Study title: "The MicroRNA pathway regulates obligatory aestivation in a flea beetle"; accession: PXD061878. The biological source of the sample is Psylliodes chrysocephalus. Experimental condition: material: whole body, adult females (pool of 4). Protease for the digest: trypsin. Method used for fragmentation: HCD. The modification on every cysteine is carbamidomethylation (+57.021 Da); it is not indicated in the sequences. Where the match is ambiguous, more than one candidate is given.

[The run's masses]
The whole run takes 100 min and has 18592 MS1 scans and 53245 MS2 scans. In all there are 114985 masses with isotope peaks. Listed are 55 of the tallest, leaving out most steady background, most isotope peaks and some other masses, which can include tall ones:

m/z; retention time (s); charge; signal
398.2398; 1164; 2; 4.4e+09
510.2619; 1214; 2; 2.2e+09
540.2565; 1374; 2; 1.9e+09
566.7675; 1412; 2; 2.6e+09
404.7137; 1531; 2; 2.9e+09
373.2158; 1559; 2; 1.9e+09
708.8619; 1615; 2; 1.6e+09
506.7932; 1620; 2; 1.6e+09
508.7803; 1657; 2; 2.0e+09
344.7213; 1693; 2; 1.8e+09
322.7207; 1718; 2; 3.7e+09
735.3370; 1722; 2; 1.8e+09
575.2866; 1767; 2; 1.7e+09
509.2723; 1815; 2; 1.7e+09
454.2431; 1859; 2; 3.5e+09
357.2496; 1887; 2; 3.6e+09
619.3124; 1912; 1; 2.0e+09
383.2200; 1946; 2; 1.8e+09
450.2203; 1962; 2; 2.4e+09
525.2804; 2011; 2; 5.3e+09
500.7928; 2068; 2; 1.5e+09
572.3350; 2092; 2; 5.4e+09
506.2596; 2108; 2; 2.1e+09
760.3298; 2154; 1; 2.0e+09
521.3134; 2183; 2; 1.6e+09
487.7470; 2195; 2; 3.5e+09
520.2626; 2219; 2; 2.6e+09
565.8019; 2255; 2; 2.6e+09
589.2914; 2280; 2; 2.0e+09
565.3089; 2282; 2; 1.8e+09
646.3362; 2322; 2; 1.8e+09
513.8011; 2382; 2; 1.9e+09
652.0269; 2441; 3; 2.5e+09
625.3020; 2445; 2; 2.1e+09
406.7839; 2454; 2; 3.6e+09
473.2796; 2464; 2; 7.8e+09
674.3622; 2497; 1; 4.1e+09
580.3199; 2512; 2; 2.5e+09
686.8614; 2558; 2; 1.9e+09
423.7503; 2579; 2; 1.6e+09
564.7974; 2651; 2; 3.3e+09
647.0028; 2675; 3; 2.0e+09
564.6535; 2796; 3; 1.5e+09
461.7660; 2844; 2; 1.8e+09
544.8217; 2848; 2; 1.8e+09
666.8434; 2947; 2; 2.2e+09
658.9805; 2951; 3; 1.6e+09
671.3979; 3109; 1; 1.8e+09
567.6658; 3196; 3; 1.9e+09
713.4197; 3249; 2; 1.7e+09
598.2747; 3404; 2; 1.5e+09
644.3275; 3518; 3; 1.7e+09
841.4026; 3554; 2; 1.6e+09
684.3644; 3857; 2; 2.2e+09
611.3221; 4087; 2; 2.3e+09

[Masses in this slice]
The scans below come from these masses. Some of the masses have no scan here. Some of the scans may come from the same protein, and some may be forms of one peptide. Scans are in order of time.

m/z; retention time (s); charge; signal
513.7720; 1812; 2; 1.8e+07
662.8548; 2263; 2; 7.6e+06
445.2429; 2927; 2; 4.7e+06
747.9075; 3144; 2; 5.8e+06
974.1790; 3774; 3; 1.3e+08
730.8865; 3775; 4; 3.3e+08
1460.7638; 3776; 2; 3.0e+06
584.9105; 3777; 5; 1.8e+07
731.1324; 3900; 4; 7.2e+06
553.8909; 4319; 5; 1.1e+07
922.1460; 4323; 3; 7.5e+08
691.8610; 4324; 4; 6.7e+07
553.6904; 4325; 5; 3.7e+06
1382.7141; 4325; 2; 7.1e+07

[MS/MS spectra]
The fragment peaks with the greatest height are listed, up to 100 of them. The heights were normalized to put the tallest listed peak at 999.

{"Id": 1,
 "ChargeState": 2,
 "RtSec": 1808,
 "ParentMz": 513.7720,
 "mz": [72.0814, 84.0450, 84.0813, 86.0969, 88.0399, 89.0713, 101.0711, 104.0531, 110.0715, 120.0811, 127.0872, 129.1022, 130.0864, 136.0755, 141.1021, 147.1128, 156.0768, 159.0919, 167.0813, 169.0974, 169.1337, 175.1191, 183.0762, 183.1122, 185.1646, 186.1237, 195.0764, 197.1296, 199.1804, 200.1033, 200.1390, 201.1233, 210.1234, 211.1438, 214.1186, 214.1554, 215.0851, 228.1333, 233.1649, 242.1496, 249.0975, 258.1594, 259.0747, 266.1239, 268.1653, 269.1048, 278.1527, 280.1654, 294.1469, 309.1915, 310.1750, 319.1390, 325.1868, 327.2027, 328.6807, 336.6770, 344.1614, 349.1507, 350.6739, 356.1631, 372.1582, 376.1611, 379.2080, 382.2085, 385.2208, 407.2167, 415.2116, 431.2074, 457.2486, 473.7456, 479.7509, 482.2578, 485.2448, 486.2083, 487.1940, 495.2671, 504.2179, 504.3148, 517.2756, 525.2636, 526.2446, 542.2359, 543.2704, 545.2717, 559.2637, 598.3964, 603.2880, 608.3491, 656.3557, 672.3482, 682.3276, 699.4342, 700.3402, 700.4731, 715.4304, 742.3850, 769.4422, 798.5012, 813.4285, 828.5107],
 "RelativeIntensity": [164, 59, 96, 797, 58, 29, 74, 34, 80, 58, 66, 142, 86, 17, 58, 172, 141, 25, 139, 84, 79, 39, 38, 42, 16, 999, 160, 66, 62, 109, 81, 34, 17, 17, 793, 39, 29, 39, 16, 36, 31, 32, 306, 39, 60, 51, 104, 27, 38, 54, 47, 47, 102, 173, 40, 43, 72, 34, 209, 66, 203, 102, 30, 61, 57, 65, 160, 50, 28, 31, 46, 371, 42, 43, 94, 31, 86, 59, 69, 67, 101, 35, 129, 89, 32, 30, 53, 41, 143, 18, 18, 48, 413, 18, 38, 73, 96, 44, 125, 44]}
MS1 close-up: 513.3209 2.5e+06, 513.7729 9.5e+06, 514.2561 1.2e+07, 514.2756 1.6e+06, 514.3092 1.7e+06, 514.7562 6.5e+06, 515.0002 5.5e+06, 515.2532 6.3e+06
Fragment annotation:
- Imm-V, 72.0814
- Imm-Q-NH3, 84.0450
- Imm-L/I, 86.0969
- Imm-Q, 101.0711
- Imm-H, 110.0715
- Imm-Y, 136.0755
- y1, 156.0768
- internal PV-CO, 169.1337
- a2, 186.1237
- internal PV, 197.1296
- internal VQ-CO, 200.1390
- internal LP, 211.1438
- b2, 214.1186
- internal VQ, 228.1333
- b3-H2O, 309.1915
- b3-NH3, 310.1750
- y2, 319.1390
- internal PVQ, 325.1868
- b3, 327.2027
- internal QGY, 349.1507
- y6 2+, 350.6739
- y3, 376.1611
- internal PVQG, 382.2085
- y7 2+, 407.2167
- y4-H2O, 486.2083
- y4-NH3, 487.1940
- y4, 504.2179
- internal PVQGY, 545.2717
- y5, 603.2880
- y6, 700.3402
- y7, 813.4285
Match: NVLPVQGYH
Conf.: 99%

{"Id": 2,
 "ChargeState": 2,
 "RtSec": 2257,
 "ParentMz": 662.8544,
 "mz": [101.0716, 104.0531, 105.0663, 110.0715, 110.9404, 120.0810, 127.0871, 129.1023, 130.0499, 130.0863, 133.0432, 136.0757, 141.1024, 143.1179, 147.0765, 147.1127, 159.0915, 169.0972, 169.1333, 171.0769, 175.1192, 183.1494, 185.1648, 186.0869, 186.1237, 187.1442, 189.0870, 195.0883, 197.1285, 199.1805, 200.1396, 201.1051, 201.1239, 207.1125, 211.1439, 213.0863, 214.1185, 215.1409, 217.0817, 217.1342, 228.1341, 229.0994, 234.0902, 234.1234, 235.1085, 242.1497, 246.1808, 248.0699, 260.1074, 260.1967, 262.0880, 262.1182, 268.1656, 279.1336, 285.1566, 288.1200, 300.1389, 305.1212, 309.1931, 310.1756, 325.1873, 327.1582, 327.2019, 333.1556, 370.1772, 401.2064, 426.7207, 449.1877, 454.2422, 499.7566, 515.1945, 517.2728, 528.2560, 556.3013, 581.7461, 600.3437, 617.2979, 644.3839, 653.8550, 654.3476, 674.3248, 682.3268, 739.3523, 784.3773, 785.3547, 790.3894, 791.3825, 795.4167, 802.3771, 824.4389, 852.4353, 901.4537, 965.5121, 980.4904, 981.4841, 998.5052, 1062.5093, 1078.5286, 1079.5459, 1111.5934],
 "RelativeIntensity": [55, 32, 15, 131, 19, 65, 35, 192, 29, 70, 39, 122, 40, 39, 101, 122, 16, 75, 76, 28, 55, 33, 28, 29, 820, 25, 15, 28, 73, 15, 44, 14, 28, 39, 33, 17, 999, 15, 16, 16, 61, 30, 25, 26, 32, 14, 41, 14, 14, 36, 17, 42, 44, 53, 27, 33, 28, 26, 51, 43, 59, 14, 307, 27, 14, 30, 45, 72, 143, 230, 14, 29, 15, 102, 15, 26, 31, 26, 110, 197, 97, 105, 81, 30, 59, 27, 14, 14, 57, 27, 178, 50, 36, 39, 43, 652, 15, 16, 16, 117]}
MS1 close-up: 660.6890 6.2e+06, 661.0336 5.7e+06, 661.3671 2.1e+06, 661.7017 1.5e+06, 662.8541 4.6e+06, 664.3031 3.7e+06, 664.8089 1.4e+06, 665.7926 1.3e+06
Compared with scan 1, this peptide measures about 298.16 Da heavier. Recurring here: that scan's b2 and b3. Moved by the same mass: that scan's y1 to 454.2422 (y4 here), y2 to 617.2979 (y5 here), y3 to 674.3248 (y6 here), y4 to 802.3771 (y7 here), y5 to 901.4537 (y8 here).
Fragment annotation:
- Imm-Q, 101.0716
- Imm-H, 110.0715
- y1-NH3, 130.0499
- Imm-Y, 136.0757
- y1, 147.0765
- internal PV-CO, 169.1333
- internal LP-CO, 183.1494
- internal QG, 186.0869
- a2, 186.1237
- internal HG, 195.0883
- internal PV, 197.1285
- internal VQ-CO, 200.1396
- internal LP, 211.1439
- b2, 214.1185
- internal VQ, 228.1341
- y2-H2O, 242.1497
- internal VQG, 285.1566
- b3-H2O, 309.1931
- b3-NH3, 310.1756
- internal PVQ, 325.1873
- b3, 327.2019
- y4, 454.2422
- y9 2+, 499.7566
- y10 2+, 556.3013
- y5, 617.2979
- prec-H2O 2+, 653.8550
- prec-NH3 2+, 654.3476
- y6, 674.3248
- internal PVQGYH, 682.3268
- y7-NH3, 785.3547
- y7, 802.3771
- y8, 901.4537
- y9-NH3, 981.4841
- y9, 998.5052
- y10, 1111.5934
Match: NVLPVQGYHGIQ
Conf.: 99%

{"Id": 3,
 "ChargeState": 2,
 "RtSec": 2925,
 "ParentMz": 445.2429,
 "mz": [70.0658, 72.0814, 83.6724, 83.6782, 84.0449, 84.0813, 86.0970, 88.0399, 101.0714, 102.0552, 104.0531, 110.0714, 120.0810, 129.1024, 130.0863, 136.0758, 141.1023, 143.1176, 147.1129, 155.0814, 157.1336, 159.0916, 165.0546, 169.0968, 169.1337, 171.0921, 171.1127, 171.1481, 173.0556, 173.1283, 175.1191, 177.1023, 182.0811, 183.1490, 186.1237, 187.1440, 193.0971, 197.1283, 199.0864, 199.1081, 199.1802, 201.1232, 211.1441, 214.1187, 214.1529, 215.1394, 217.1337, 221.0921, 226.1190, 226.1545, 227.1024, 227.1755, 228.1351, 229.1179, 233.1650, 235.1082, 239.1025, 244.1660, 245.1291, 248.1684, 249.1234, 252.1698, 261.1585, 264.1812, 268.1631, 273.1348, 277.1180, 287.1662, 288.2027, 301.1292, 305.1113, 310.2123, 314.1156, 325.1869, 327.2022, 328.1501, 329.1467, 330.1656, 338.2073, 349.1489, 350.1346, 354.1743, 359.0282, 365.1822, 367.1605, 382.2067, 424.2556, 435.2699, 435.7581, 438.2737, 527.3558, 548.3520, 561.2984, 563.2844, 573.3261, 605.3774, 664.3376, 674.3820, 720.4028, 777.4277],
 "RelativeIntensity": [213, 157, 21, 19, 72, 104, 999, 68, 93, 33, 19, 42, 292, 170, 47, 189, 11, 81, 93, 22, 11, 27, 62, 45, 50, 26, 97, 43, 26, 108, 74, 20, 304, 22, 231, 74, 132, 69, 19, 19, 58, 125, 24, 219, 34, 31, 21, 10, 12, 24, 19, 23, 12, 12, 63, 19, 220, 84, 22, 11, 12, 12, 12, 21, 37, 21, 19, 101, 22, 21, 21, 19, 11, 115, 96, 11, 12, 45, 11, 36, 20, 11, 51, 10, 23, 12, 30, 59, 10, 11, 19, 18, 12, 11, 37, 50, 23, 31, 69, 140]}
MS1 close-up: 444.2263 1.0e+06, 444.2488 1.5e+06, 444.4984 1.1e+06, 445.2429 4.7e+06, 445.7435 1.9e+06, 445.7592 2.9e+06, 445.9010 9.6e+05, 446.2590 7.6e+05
Against scan 1, the neutral mass is about 137.06 Da lighter. Recurring here: that scan's b2 and b3. Moved by the same mass: that scan's y2 to 182.0811 (y1 here), y3 to 239.1025 (y2 here), y4 to 367.1605 (y3 here), y6 to 563.2844 (y5 here).
Fragment annotation:
- Imm-P, 70.0658
- Imm-V, 72.0814
- Imm-Q-NH3, 84.0449
- Imm-L/I, 86.0970
- Imm-Q, 101.0714
- Imm-Y, 136.0758
- internal PV-CO, 169.1337
- y1, 182.0811
- internal LP-CO, 183.1490
- a2, 186.1237
- internal PV, 197.1283
- internal LP, 211.1441
- b2, 214.1187
- y2-H2O, 221.0921
- internal VQ, 228.1351
- y2, 239.1025
- internal VLP, 310.2123
- internal PVQ, 325.1869
- b3, 327.2022
- y3-H2O, 349.1489
- y3-NH3, 350.1346
- y3, 367.1605
- internal PVQG, 382.2067
- b4, 424.2556
- internal LPVQ, 438.2737
- y5, 563.2844
Match: NVLPVQGY
Conf.: 98%

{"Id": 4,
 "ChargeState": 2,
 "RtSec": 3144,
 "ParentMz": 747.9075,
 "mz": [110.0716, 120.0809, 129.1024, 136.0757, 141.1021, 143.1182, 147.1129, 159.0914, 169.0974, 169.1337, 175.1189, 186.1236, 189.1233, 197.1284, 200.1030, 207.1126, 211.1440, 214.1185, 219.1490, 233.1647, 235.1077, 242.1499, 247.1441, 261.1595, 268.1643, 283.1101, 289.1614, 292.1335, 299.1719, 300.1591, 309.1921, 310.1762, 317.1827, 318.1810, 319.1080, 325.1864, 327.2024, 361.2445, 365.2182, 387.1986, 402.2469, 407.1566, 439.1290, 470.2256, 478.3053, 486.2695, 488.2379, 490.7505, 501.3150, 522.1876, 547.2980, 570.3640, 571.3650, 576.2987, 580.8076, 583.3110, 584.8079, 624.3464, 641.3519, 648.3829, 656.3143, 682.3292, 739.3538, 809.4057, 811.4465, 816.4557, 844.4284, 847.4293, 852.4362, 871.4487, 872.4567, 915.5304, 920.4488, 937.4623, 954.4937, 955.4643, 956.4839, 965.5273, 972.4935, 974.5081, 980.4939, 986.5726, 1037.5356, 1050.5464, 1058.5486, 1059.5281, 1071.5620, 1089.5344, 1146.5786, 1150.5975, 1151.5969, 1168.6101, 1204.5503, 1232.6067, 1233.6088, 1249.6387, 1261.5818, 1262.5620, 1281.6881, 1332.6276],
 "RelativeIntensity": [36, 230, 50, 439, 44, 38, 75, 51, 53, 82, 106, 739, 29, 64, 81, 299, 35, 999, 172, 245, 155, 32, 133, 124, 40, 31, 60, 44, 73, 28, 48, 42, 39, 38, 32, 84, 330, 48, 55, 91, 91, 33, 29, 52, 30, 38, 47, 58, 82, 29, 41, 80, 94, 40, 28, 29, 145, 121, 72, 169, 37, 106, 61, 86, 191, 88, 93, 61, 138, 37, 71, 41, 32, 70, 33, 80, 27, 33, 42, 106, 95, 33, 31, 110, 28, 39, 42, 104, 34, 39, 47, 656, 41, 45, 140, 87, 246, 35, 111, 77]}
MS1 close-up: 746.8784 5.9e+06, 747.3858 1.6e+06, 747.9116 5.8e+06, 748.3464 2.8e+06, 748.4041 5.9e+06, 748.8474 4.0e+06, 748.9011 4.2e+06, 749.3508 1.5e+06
Relative to scan 2, the neutral mass is about 170.11 Da heavier. Shared peaks include that scan's b2 and b3. Shifted by that mass: scan 2's y1 to 317.1827 (y3 here), y4 to 624.3464 (y6 here), y6 to 844.4284 (y8 here), y7 to 972.4935 (y9 here), y8 to 1071.5620 (y10 here).
Fragment annotation:
- Imm-H, 110.0716
- Imm-Y, 136.0757
- internal PV-CO, 169.1337
- a2, 186.1236
- y2, 189.1233
- internal PV, 197.1284
- internal LP, 211.1440
- b2, 214.1185
- internal IQ, 242.1499
- y3-H2O, 299.1719
- y3-NH3, 300.1591
- b3-H2O, 309.1921
- b3-NH3, 310.1762
- y3, 317.1827
- internal PVQ, 325.1864
- b3, 327.2024
- y11-NH3 2+, 576.2987
- b11-H2O 2+, 580.8076
- y11 2+, 584.8079
- y6, 624.3464
- y12 2+, 641.3519
- internal PVQGYH, 682.3292
- y8, 844.4284
- y9-NH3, 955.4643
- y9, 972.4935
- y10, 1071.5620
- y11, 1168.6101
- y12, 1281.6881
Match: NVLPVQGYHGIQGL
Conf.: 99%

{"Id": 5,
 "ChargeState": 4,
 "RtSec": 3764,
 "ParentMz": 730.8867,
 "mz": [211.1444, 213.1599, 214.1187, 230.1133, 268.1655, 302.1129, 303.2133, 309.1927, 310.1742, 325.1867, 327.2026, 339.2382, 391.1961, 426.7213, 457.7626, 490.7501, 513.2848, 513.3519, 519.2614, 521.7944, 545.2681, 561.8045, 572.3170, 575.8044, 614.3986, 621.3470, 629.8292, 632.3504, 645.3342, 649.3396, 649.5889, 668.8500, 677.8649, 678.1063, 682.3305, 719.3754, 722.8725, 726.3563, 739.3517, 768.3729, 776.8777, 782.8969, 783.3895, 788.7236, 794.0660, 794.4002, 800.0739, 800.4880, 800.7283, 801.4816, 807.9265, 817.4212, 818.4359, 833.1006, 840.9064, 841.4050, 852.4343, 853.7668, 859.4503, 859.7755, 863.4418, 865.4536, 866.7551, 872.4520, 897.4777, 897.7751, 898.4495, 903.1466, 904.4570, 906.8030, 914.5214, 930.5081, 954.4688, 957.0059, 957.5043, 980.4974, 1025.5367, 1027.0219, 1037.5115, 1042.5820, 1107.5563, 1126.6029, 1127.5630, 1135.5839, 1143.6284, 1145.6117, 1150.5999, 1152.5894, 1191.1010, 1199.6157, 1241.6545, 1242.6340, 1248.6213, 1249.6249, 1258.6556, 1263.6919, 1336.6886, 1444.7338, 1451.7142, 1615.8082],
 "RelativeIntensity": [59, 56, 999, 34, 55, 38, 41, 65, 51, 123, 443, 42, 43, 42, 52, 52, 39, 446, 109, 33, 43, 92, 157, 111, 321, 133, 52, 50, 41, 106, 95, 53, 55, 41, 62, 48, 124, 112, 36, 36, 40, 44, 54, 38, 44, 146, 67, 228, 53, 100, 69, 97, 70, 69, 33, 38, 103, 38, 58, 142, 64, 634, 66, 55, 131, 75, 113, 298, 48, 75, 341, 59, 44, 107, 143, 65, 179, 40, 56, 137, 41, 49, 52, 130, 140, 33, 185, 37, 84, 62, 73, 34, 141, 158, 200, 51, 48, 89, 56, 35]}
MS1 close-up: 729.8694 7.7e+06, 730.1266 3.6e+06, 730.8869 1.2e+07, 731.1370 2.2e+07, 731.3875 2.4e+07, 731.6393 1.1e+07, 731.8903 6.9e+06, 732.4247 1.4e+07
Fragment annotation:
- internal LP, 211.1444
- internal VL, 213.1599
- b2, 214.1187
- internal TQ, 230.1133
- internal WD, 302.1129
- y2, 303.2133
- b3-H2O, 309.1927
- b3-NH3, 310.1742
- internal PVQ, 325.1867
- b3, 327.2026
- internal PLK, 339.2382
- y7 2+, 457.7626
- y8-NH3 2+, 513.2848
- y4, 513.3519
- y8 2+, 521.7944
- y9 2+, 572.3170
- y5, 614.3986
- y10 2+, 629.8292
- b12-NH3 2+, 645.3342
- y22 4+, 649.3396
- y22 4+ M+1, 649.5889
- internal PVQGYH, 682.3305
- y11 2+, 722.8725
- y20 3+, 800.0739
- y6, 800.4880
- y13 2+, 807.9265
- y21 3+, 833.1006
- y14-NH3 2+, 863.4418
- y22 3+, 865.4536
- y23 3+, 903.1466
- y7, 914.5214
- y16 2+, 957.0059
- y16 2+ M+1, 957.5043
- y17 2+, 1025.5367
- y8, 1042.5820
- y9-NH3, 1126.6029
- y19 2+, 1135.5839
- y9, 1143.6284
- y20-NH3 2+, 1191.1010
- y20 2+, 1199.6157
- y10, 1258.6556
- y11, 1444.7338
Match: NVLPVQGYHGIQGLWDTQNWTPLKR
Conf.: 99%

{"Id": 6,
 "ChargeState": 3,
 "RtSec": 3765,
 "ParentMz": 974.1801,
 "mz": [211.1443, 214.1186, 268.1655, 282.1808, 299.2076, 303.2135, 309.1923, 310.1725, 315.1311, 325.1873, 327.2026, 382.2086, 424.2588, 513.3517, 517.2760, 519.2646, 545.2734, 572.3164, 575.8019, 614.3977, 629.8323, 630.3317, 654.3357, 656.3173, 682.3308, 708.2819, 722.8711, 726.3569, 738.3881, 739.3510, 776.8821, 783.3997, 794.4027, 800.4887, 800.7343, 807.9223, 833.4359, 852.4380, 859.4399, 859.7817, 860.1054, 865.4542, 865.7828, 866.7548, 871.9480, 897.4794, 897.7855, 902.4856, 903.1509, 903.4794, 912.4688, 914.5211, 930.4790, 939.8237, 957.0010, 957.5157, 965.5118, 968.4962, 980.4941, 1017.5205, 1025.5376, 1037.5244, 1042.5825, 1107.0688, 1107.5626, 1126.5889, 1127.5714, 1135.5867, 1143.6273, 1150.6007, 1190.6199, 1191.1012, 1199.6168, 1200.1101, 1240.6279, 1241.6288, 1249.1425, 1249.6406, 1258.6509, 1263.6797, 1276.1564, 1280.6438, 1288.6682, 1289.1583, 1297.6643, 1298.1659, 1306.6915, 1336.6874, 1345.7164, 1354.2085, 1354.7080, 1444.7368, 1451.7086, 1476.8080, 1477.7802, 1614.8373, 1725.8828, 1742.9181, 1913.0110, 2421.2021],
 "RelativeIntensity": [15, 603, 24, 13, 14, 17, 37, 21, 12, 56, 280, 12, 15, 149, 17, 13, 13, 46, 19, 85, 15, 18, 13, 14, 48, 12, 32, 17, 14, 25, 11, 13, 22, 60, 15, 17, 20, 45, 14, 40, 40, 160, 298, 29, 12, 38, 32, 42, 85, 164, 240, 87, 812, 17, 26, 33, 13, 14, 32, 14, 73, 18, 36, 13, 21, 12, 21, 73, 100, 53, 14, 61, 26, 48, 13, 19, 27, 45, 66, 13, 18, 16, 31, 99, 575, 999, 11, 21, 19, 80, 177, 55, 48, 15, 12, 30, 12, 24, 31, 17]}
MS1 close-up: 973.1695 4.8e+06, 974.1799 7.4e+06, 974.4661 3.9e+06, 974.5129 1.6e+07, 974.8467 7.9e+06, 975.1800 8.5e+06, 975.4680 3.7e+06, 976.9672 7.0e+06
The same neutral mass as scan 5, in a different charge state and at about the same time. The peaks in common include scan 5's y10 2+, y11, y11 2+, y13 2+, y16 2+, y17 2+, y19 2+ and y20 2+.
Fragment annotation:
- internal LP, 211.1443
- b2, 214.1186
- a3, 299.2076
- y2, 303.2135
- b3-H2O, 309.1923
- b3-NH3, 310.1725
- internal PVQ, 325.1873
- b3, 327.2026
- internal PVQG, 382.2086
- b4, 424.2588
- y4, 513.3517
- internal PVQGY, 545.2734
- y9 2+, 572.3164
- y5, 614.3977
- y10 2+, 629.8323
- y10 2+ M+1, 630.3317
- internal PVQGYH, 682.3308
- y11 2+, 722.8711
- y6, 800.4887
- y13 2+, 807.9223
- y14 2+, 871.9480
- y7, 914.5211
- y16 2+, 957.0010
- prec-NH3 3+, 968.4962
- y17 2+, 1025.5376
- y8, 1042.5825
- y18 2+, 1107.0688
- y18 2+ M+1, 1107.5626
- y9-NH3, 1126.5889
- y19 2+, 1135.5867
- y9, 1143.6273
- y20-NH3 2+, 1191.1012
- y20 2+, 1199.6168
- y20 2+ M+1, 1200.1101
- y10-NH3, 1241.6288
- y21 2+, 1249.1425
- y21 2+ M+1, 1249.6406
- y10, 1258.6509
- b12-H2O, 1288.6682
- y22-NH3 2+, 1289.1583
- y22 2+, 1297.6643
- y22 2+ M+1, 1298.1659
- b12, 1306.6915
- b13-H2O, 1345.7164
- y23 2+, 1354.2085
- y23 2+ M+1, 1354.7080
- y11, 1444.7368
- b14, 1476.8080
- y13, 1614.8373
- y14-NH3, 1725.8828
- y14, 1742.9181
- y16, 1913.0110
Match: NVLPVQGYHGIQGLWDTQNWTPLKR
Conf.: 99%

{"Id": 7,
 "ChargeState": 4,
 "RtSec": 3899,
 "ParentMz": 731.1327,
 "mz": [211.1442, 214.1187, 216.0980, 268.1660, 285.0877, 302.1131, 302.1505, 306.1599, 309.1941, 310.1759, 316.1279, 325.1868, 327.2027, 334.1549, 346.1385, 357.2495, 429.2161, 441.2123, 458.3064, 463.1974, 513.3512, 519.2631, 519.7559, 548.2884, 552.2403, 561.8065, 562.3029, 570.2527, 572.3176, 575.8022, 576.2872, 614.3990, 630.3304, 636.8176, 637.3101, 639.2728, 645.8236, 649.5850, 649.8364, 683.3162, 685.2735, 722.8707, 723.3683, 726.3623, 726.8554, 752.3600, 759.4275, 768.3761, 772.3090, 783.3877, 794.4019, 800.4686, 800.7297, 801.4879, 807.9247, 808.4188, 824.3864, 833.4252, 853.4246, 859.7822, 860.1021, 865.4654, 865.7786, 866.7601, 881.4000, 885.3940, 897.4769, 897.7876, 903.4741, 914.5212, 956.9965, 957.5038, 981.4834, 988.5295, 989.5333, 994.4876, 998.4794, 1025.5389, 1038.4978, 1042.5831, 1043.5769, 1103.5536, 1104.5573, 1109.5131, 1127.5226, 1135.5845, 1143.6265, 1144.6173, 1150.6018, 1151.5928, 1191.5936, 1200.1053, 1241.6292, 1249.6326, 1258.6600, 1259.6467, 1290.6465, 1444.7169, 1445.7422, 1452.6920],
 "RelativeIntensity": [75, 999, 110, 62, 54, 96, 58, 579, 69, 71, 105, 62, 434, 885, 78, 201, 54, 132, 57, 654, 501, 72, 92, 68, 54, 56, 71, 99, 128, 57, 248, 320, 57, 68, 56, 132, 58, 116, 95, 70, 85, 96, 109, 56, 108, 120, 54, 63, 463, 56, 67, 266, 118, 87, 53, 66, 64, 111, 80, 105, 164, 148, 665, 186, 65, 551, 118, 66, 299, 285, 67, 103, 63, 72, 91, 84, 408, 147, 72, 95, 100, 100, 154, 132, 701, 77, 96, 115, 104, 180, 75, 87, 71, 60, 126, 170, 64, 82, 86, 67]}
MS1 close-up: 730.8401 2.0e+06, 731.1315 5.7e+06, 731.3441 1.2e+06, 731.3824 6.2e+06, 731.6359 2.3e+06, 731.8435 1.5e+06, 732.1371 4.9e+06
Compared with scan 6, the neutral mass is about 0.98 Da heavier. The peaks in common include that scan's y8, y9, y9 2+, y10, y11 2+, y13 2+, y17 2+ and y19 2+. Moved by the same mass, divided by the ion's charge: scan 6's y20 2+ to 1200.1053, y21 2+ to 1249.6326.
Fragment annotation:
- b2, 214.1187
- b3-H2O, 309.1941
- b3-NH3, 310.1759
- b3, 327.2027
- y4, 513.3512
- y9 2+, 572.3176
- y5, 614.3990
- b12-NH3 2+, 645.8236
- y22 4+, 649.5850
- y22 4+ M+1, 649.8364
- internal PVQ[Deamidated]GYH, 683.3162
- y11 2+, 722.8707
- y11 2+ M+1, 723.3683
- y13 2+, 807.9247
- y21 3+, 833.4252
- y22 3+, 865.7786
- y23 3+, 903.4741
- y7, 914.5212
- y17 2+, 1025.5389
- y8, 1042.5831
- y19 2+, 1135.5845
- y9, 1143.6265
- y20-NH3 2+, 1191.5936
- y20 2+, 1200.1053
- y10-NH3, 1241.6292
- y21 2+, 1249.6326
- y10, 1258.6600
- b12-NH3, 1290.6465
Match: NVLPVQ[Deamidated]GYHGIQGLWDTQNWTPLKR
Conf.: 75%
Competing matches: NVLPVQGYHGIQ[Deamidated]GLWDTQNWTPLKR (15%)

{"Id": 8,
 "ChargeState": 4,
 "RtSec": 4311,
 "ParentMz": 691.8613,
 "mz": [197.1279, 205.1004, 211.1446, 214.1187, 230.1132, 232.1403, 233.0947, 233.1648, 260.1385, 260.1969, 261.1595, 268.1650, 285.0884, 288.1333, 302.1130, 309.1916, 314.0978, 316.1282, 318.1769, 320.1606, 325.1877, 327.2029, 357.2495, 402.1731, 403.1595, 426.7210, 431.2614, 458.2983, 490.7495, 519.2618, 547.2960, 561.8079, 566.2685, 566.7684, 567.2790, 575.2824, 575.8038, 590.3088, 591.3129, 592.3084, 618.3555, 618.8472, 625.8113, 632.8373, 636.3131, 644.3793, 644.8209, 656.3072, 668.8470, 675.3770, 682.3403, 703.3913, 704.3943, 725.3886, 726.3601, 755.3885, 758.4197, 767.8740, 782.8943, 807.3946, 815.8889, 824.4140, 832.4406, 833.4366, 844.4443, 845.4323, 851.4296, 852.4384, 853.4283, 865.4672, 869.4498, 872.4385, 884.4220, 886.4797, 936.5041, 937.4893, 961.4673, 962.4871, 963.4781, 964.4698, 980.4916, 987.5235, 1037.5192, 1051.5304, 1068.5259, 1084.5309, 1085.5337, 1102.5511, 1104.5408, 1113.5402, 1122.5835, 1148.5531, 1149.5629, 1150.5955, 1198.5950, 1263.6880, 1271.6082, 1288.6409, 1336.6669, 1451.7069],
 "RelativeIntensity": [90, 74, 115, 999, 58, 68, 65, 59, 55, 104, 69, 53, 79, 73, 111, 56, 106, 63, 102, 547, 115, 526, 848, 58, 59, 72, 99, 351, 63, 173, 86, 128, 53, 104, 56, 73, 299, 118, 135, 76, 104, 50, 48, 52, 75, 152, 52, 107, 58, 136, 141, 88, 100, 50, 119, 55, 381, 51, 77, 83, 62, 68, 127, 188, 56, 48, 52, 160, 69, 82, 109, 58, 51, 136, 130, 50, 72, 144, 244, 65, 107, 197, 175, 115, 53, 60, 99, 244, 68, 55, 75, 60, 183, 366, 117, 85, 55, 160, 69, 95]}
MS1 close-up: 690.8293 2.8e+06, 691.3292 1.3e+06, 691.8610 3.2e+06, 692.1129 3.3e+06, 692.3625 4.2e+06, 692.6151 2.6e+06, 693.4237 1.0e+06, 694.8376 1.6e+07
Against scan 5, this peptide measures about 156.10 Da lighter. The peaks in common include scan 5's b2 and b3. Shifted by that mass: that scan's y4 to 357.2495 (y3 here), y5 to 458.2983 (y4 here), y6 to 644.3793 (y5 here), y7 to 758.4197 (y6 here), y8 to 886.4797 (y7 here).
Fragment annotation:
- b2, 214.1187
- y2, 260.1969
- b3-H2O, 309.1916
- internal PVQ, 325.1877
- b3, 327.2029
- y3, 357.2495
- internal WDT, 403.1595
- y4, 458.2983
- y10-NH3 2+, 636.3131
- y5, 644.3793
- y10 2+, 644.8209
- y6, 758.4197
- y7-NH3, 869.4498
- y7, 886.4797
- y8, 987.5235
- y9-NH3, 1085.5337
- y9, 1102.5511
- y10-NH3, 1271.6082
- y10, 1288.6409
Match: NVLPVQGYHGIQGLWDTQNWTPLK
Conf.: 90%

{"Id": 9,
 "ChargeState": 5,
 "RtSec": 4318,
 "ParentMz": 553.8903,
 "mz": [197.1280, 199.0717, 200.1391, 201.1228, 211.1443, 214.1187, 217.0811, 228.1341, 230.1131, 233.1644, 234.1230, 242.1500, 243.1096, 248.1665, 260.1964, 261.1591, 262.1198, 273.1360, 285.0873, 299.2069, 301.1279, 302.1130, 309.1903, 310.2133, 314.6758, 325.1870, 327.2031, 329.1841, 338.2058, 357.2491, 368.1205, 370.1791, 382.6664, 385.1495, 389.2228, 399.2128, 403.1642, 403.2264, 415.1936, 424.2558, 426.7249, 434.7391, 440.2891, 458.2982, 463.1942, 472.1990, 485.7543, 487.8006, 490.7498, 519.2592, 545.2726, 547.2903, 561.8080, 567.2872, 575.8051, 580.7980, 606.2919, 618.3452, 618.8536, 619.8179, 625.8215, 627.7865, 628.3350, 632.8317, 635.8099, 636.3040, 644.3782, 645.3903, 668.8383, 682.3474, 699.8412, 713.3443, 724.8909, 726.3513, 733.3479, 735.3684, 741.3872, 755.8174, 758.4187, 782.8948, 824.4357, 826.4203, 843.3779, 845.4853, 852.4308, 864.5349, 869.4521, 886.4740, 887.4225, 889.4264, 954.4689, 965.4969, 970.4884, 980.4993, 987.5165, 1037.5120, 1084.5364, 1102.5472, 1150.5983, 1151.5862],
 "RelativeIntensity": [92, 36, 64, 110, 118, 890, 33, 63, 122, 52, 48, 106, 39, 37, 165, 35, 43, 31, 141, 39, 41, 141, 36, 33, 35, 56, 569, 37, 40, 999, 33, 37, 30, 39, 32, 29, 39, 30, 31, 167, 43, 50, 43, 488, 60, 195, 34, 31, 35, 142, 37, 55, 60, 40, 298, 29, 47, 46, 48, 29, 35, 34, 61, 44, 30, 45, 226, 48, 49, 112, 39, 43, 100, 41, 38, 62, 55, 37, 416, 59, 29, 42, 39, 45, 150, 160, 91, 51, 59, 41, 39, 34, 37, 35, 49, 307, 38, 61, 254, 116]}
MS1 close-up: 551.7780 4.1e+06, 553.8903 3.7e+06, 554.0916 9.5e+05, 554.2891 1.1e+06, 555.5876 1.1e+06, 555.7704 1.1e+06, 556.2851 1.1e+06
Fragment annotation:
- internal PV, 197.1280
- internal DT-H2O, 199.0717
- internal VQ-CO, 200.1391
- internal LP, 211.1443
- b2, 214.1187
- internal DT, 217.0811
- internal VQ, 228.1341
- internal TQ, 230.1131
- internal IQ, 242.1500
- internal QN, 243.1096
- y2, 260.1964
- internal YH-CO, 273.1360
- a3, 299.2069
- internal YH, 301.1279
- internal WD, 302.1130
- b3-H2O, 309.1903
- internal VLP, 310.2133
- internal PVQ, 325.1870
- b3, 327.2031
- y3, 357.2491
- internal LWD, 415.1936
- b4, 424.2558
- y7-H2O 2+, 434.7391
- y4-H2O, 440.2891
- y4, 458.2982
- y8-NH3 2+, 485.7543
- internal PVQGY, 545.2726
- y10-H2O 2+, 635.8099
- y10-NH3 2+, 636.3040
- y5, 644.3782
- b13 2+, 682.3474
- y6-NH3, 741.3872
- y6, 758.4187
- y7-NH3, 869.4521
- y7, 886.4740
- y8-NH3, 970.4884
- y8, 987.5165
- y9-H2O, 1084.5364
- y9, 1102.5472
Match: NVLPVQGYHGIQGLWDTQNWTPLK picked at isotope +1
Conf.: 98%

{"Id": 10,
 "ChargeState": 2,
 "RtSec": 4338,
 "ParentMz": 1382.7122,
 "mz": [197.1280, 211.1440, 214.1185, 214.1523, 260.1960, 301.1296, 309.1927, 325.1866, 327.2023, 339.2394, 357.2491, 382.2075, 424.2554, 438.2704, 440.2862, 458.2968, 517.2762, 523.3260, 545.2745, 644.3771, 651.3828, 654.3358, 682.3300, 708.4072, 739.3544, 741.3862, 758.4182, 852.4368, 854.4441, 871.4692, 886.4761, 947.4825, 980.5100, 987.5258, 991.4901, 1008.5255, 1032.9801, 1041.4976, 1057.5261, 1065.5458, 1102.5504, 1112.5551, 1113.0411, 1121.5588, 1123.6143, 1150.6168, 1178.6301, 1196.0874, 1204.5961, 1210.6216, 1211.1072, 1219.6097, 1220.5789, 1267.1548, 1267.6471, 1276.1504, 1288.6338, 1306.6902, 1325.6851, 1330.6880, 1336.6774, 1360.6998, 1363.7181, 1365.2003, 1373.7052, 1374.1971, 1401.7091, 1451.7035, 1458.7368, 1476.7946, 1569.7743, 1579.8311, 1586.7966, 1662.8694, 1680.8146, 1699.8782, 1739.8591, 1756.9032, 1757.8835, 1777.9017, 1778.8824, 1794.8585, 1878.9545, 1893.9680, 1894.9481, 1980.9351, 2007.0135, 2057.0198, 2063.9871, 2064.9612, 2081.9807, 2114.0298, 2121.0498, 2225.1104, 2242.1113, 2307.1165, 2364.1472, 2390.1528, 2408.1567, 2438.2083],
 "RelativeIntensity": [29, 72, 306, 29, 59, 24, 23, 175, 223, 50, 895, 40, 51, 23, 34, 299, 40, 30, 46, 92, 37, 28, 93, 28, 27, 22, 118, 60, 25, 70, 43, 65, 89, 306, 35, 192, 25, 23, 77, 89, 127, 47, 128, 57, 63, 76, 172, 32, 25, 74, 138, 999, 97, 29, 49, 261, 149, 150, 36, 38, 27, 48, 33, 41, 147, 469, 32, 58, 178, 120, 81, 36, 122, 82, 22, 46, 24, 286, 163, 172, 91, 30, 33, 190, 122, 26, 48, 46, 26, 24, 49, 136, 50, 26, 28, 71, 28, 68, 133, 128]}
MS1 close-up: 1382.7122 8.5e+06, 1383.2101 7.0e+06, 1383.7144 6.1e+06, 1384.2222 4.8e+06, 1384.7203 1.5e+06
The same neutral mass as scan 8, in a different charge state and at about the same time. Recurring here: scan 8's y3, y4, y5, y6, y7, y8, y9 and y10.
Fragment annotation:
- internal PV, 197.1280
- internal LP, 211.1440
- b2, 214.1185
- y2, 260.1960
- internal YH, 301.1296
- b3-H2O, 309.1927
- internal PVQ, 325.1866
- b3, 327.2023
- y3-H2O, 339.2394
- y3, 357.2491
- internal PVQG, 382.2075
- b4, 424.2554
- internal LPVQ, 438.2704
- y4-H2O, 440.2862
- y4, 458.2968
- b5, 523.3260
- internal PVQGY, 545.2745
- y5, 644.3771
- b6, 651.3828
- internal PVQGYH, 682.3300
- b7, 708.4072
- y6-NH3, 741.3862
- y6, 758.4182
- b8-NH3, 854.4441
- b8, 871.4692
- y7, 886.4761
- y16 2+, 947.4825
- y8, 987.5258
- b9-NH3, 991.4901
- b9, 1008.5255
- y18 2+, 1057.5261
- b10, 1065.5458
- y9, 1102.5504
- y19-H2O 2+, 1112.5551
- y19-NH3 2+, 1113.0411
- y19 2+, 1121.5588
- b11, 1178.6301
- b21-NH3 2+, 1196.0874
- b21 2+, 1204.5961
- y21-H2O 2+, 1210.6216
- y21-NH3 2+, 1211.1072
- y21 2+, 1219.6097
- y22-H2O 2+, 1267.1548
- y22-NH3 2+, 1267.6471
- y22 2+, 1276.1504
- y10, 1288.6338
- b12, 1306.6902
- y23 2+, 1325.6851
- b13, 1363.7181
- prec-H2O 2+, 1373.7052
- prec-NH3 2+, 1374.1971
- y11, 1401.7091
- y12, 1458.7368
- b14, 1476.7946
- y13-NH3, 1569.7743
- y13, 1586.7966
- b15, 1662.8694
- y14, 1699.8782
- y15-NH3, 1739.8591
- y15, 1756.9032
- b16, 1777.9017
- b17, 1878.9545
- y16, 1893.9680
- b18, 2007.0135
- y17, 2057.0198
- y18, 2114.0298
- b19, 2121.0498
- y19, 2242.1113
- b20, 2307.1165
- b21-H2O, 2390.1528
- b21, 2408.1567
- y21, 2438.2083
Match: NVLPVQGYHGIQGLWDTQNWTPLK
Conf.: 99%

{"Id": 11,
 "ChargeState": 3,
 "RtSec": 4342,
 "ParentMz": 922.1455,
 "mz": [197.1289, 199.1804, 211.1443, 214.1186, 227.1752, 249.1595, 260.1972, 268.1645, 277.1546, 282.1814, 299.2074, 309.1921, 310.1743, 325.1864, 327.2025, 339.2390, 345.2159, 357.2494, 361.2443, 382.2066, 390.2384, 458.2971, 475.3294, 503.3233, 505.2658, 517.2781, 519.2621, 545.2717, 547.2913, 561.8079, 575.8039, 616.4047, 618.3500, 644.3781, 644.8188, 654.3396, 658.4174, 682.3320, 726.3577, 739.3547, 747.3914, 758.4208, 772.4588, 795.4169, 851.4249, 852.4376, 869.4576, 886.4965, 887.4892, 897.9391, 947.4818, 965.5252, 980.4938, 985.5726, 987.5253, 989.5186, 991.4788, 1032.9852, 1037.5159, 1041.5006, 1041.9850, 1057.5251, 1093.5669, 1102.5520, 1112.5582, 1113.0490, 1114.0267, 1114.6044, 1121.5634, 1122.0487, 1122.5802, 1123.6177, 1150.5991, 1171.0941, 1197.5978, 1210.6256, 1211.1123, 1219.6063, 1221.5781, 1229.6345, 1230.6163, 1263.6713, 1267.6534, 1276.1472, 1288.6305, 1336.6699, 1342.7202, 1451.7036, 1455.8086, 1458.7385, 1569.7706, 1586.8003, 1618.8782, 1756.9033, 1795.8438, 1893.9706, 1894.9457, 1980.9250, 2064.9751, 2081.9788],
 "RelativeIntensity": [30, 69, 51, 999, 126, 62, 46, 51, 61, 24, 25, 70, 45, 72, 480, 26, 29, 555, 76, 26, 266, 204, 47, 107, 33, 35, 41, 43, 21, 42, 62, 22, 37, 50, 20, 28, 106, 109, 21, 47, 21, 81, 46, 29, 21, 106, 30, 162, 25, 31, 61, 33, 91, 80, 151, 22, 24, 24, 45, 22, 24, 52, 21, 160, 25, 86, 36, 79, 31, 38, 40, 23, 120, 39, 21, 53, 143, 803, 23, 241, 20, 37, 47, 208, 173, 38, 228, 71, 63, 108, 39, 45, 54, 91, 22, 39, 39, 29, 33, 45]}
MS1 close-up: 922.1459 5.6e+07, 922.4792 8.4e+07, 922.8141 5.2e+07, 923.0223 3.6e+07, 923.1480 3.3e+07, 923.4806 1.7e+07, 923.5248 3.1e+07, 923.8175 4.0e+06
Same neutral mass as scan 8, at another charge. Recurring here: scan 8's y3, y4, y5, y6, y8, y9, y10 and y10 2+.
Fragment annotation:
- internal PV, 197.1289
- internal LP, 211.1443
- b2, 214.1186
- y2, 260.1972
- a3, 299.2074
- b3-H2O, 309.1921
- b3-NH3, 310.1743
- internal PVQ, 325.1864
- b3, 327.2025
- y3-H2O, 339.2390
- y3, 357.2494
- internal PVQG, 382.2066
- y4, 458.2971
- internal PVQGY, 545.2717
- y5, 644.3781
- y10 2+, 644.8188
- internal PVQGYH, 682.3320
- y6, 758.4208
- y7-NH3, 869.4576
- y16 2+, 947.4818
- y8, 987.5253
- y18 2+, 1057.5251
- y9, 1102.5520
- y19-H2O 2+, 1112.5582
- y19-NH3 2+, 1113.0490
- y19 2+, 1121.5634
- y20 2+, 1171.0941
- y21-NH3 2+, 1211.1123
- y21 2+, 1219.6063
- y22-NH3 2+, 1267.6534
- y22 2+, 1276.1472
- y10, 1288.6305
- y12, 1458.7385
- y13-NH3, 1569.7706
- y13, 1586.8003
- y15, 1756.9033
- y16, 1893.9706
Match: NVLPVQGYHGIQGLWDTQNWTPLK
Conf.: 99%

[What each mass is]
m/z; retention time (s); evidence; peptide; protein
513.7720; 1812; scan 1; NVLPVQGYH; Uncharacterized protein (A0A9P0CBI3)
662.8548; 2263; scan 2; NVLPVQGYHGIQ; Uncharacterized protein (A0A9P0CBI3)
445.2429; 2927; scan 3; NVLPVQGY; Uncharacterized protein (A0A9P0CBI3)
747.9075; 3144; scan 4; NVLPVQGYHGIQGL; Uncharacterized protein (A0A9P0CBI3)
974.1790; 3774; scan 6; NVLPVQGYHGIQGLWDTQNWTPLKR; Uncharacterized protein (A0A9P0CBI3)
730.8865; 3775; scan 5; NVLPVQGYHGIQGLWDTQNWTPLKR; Uncharacterized protein (A0A9P0CBI3)
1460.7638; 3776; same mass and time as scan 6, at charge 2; NVLPVQGYHGIQGLWDTQNWTPLKR; Uncharacterized protein (A0A9P0CBI3)
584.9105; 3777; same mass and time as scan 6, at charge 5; NVLPVQGYHGIQGLWDTQNWTPLKR; Uncharacterized protein (A0A9P0CBI3)
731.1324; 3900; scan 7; NVLPVQ[Deamidated]GYHGIQGLWDTQNWTPLKR (site uncertain); Uncharacterized protein (A0A9P0CBI3)
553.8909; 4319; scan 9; NVLPVQGYHGIQGLWDTQNWTPLK picked at isotope +1; Uncharacterized protein (A0A9P0CBI3)
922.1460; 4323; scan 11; NVLPVQGYHGIQGLWDTQNWTPLK; Uncharacterized protein (A0A9P0CBI3)
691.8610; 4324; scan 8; NVLPVQGYHGIQGLWDTQNWTPLK; Uncharacterized protein (A0A9P0CBI3)
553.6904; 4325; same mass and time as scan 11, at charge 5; NVLPVQGYHGIQGLWDTQNWTPLK; Uncharacterized protein (A0A9P0CBI3)
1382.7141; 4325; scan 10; NVLPVQGYHGIQGLWDTQNWTPLK; Uncharacterized protein (A0A9P0CBI3)

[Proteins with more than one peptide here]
- Scans 1, 2, 3, 4, 5, 6, 7, 8, 9, 10 and 11: 6 peptides of Uncharacterized protein (PSYICH_LOCUS1702, A0A9P0CBI3). These scans cover residues 206-230 of its 375 residues.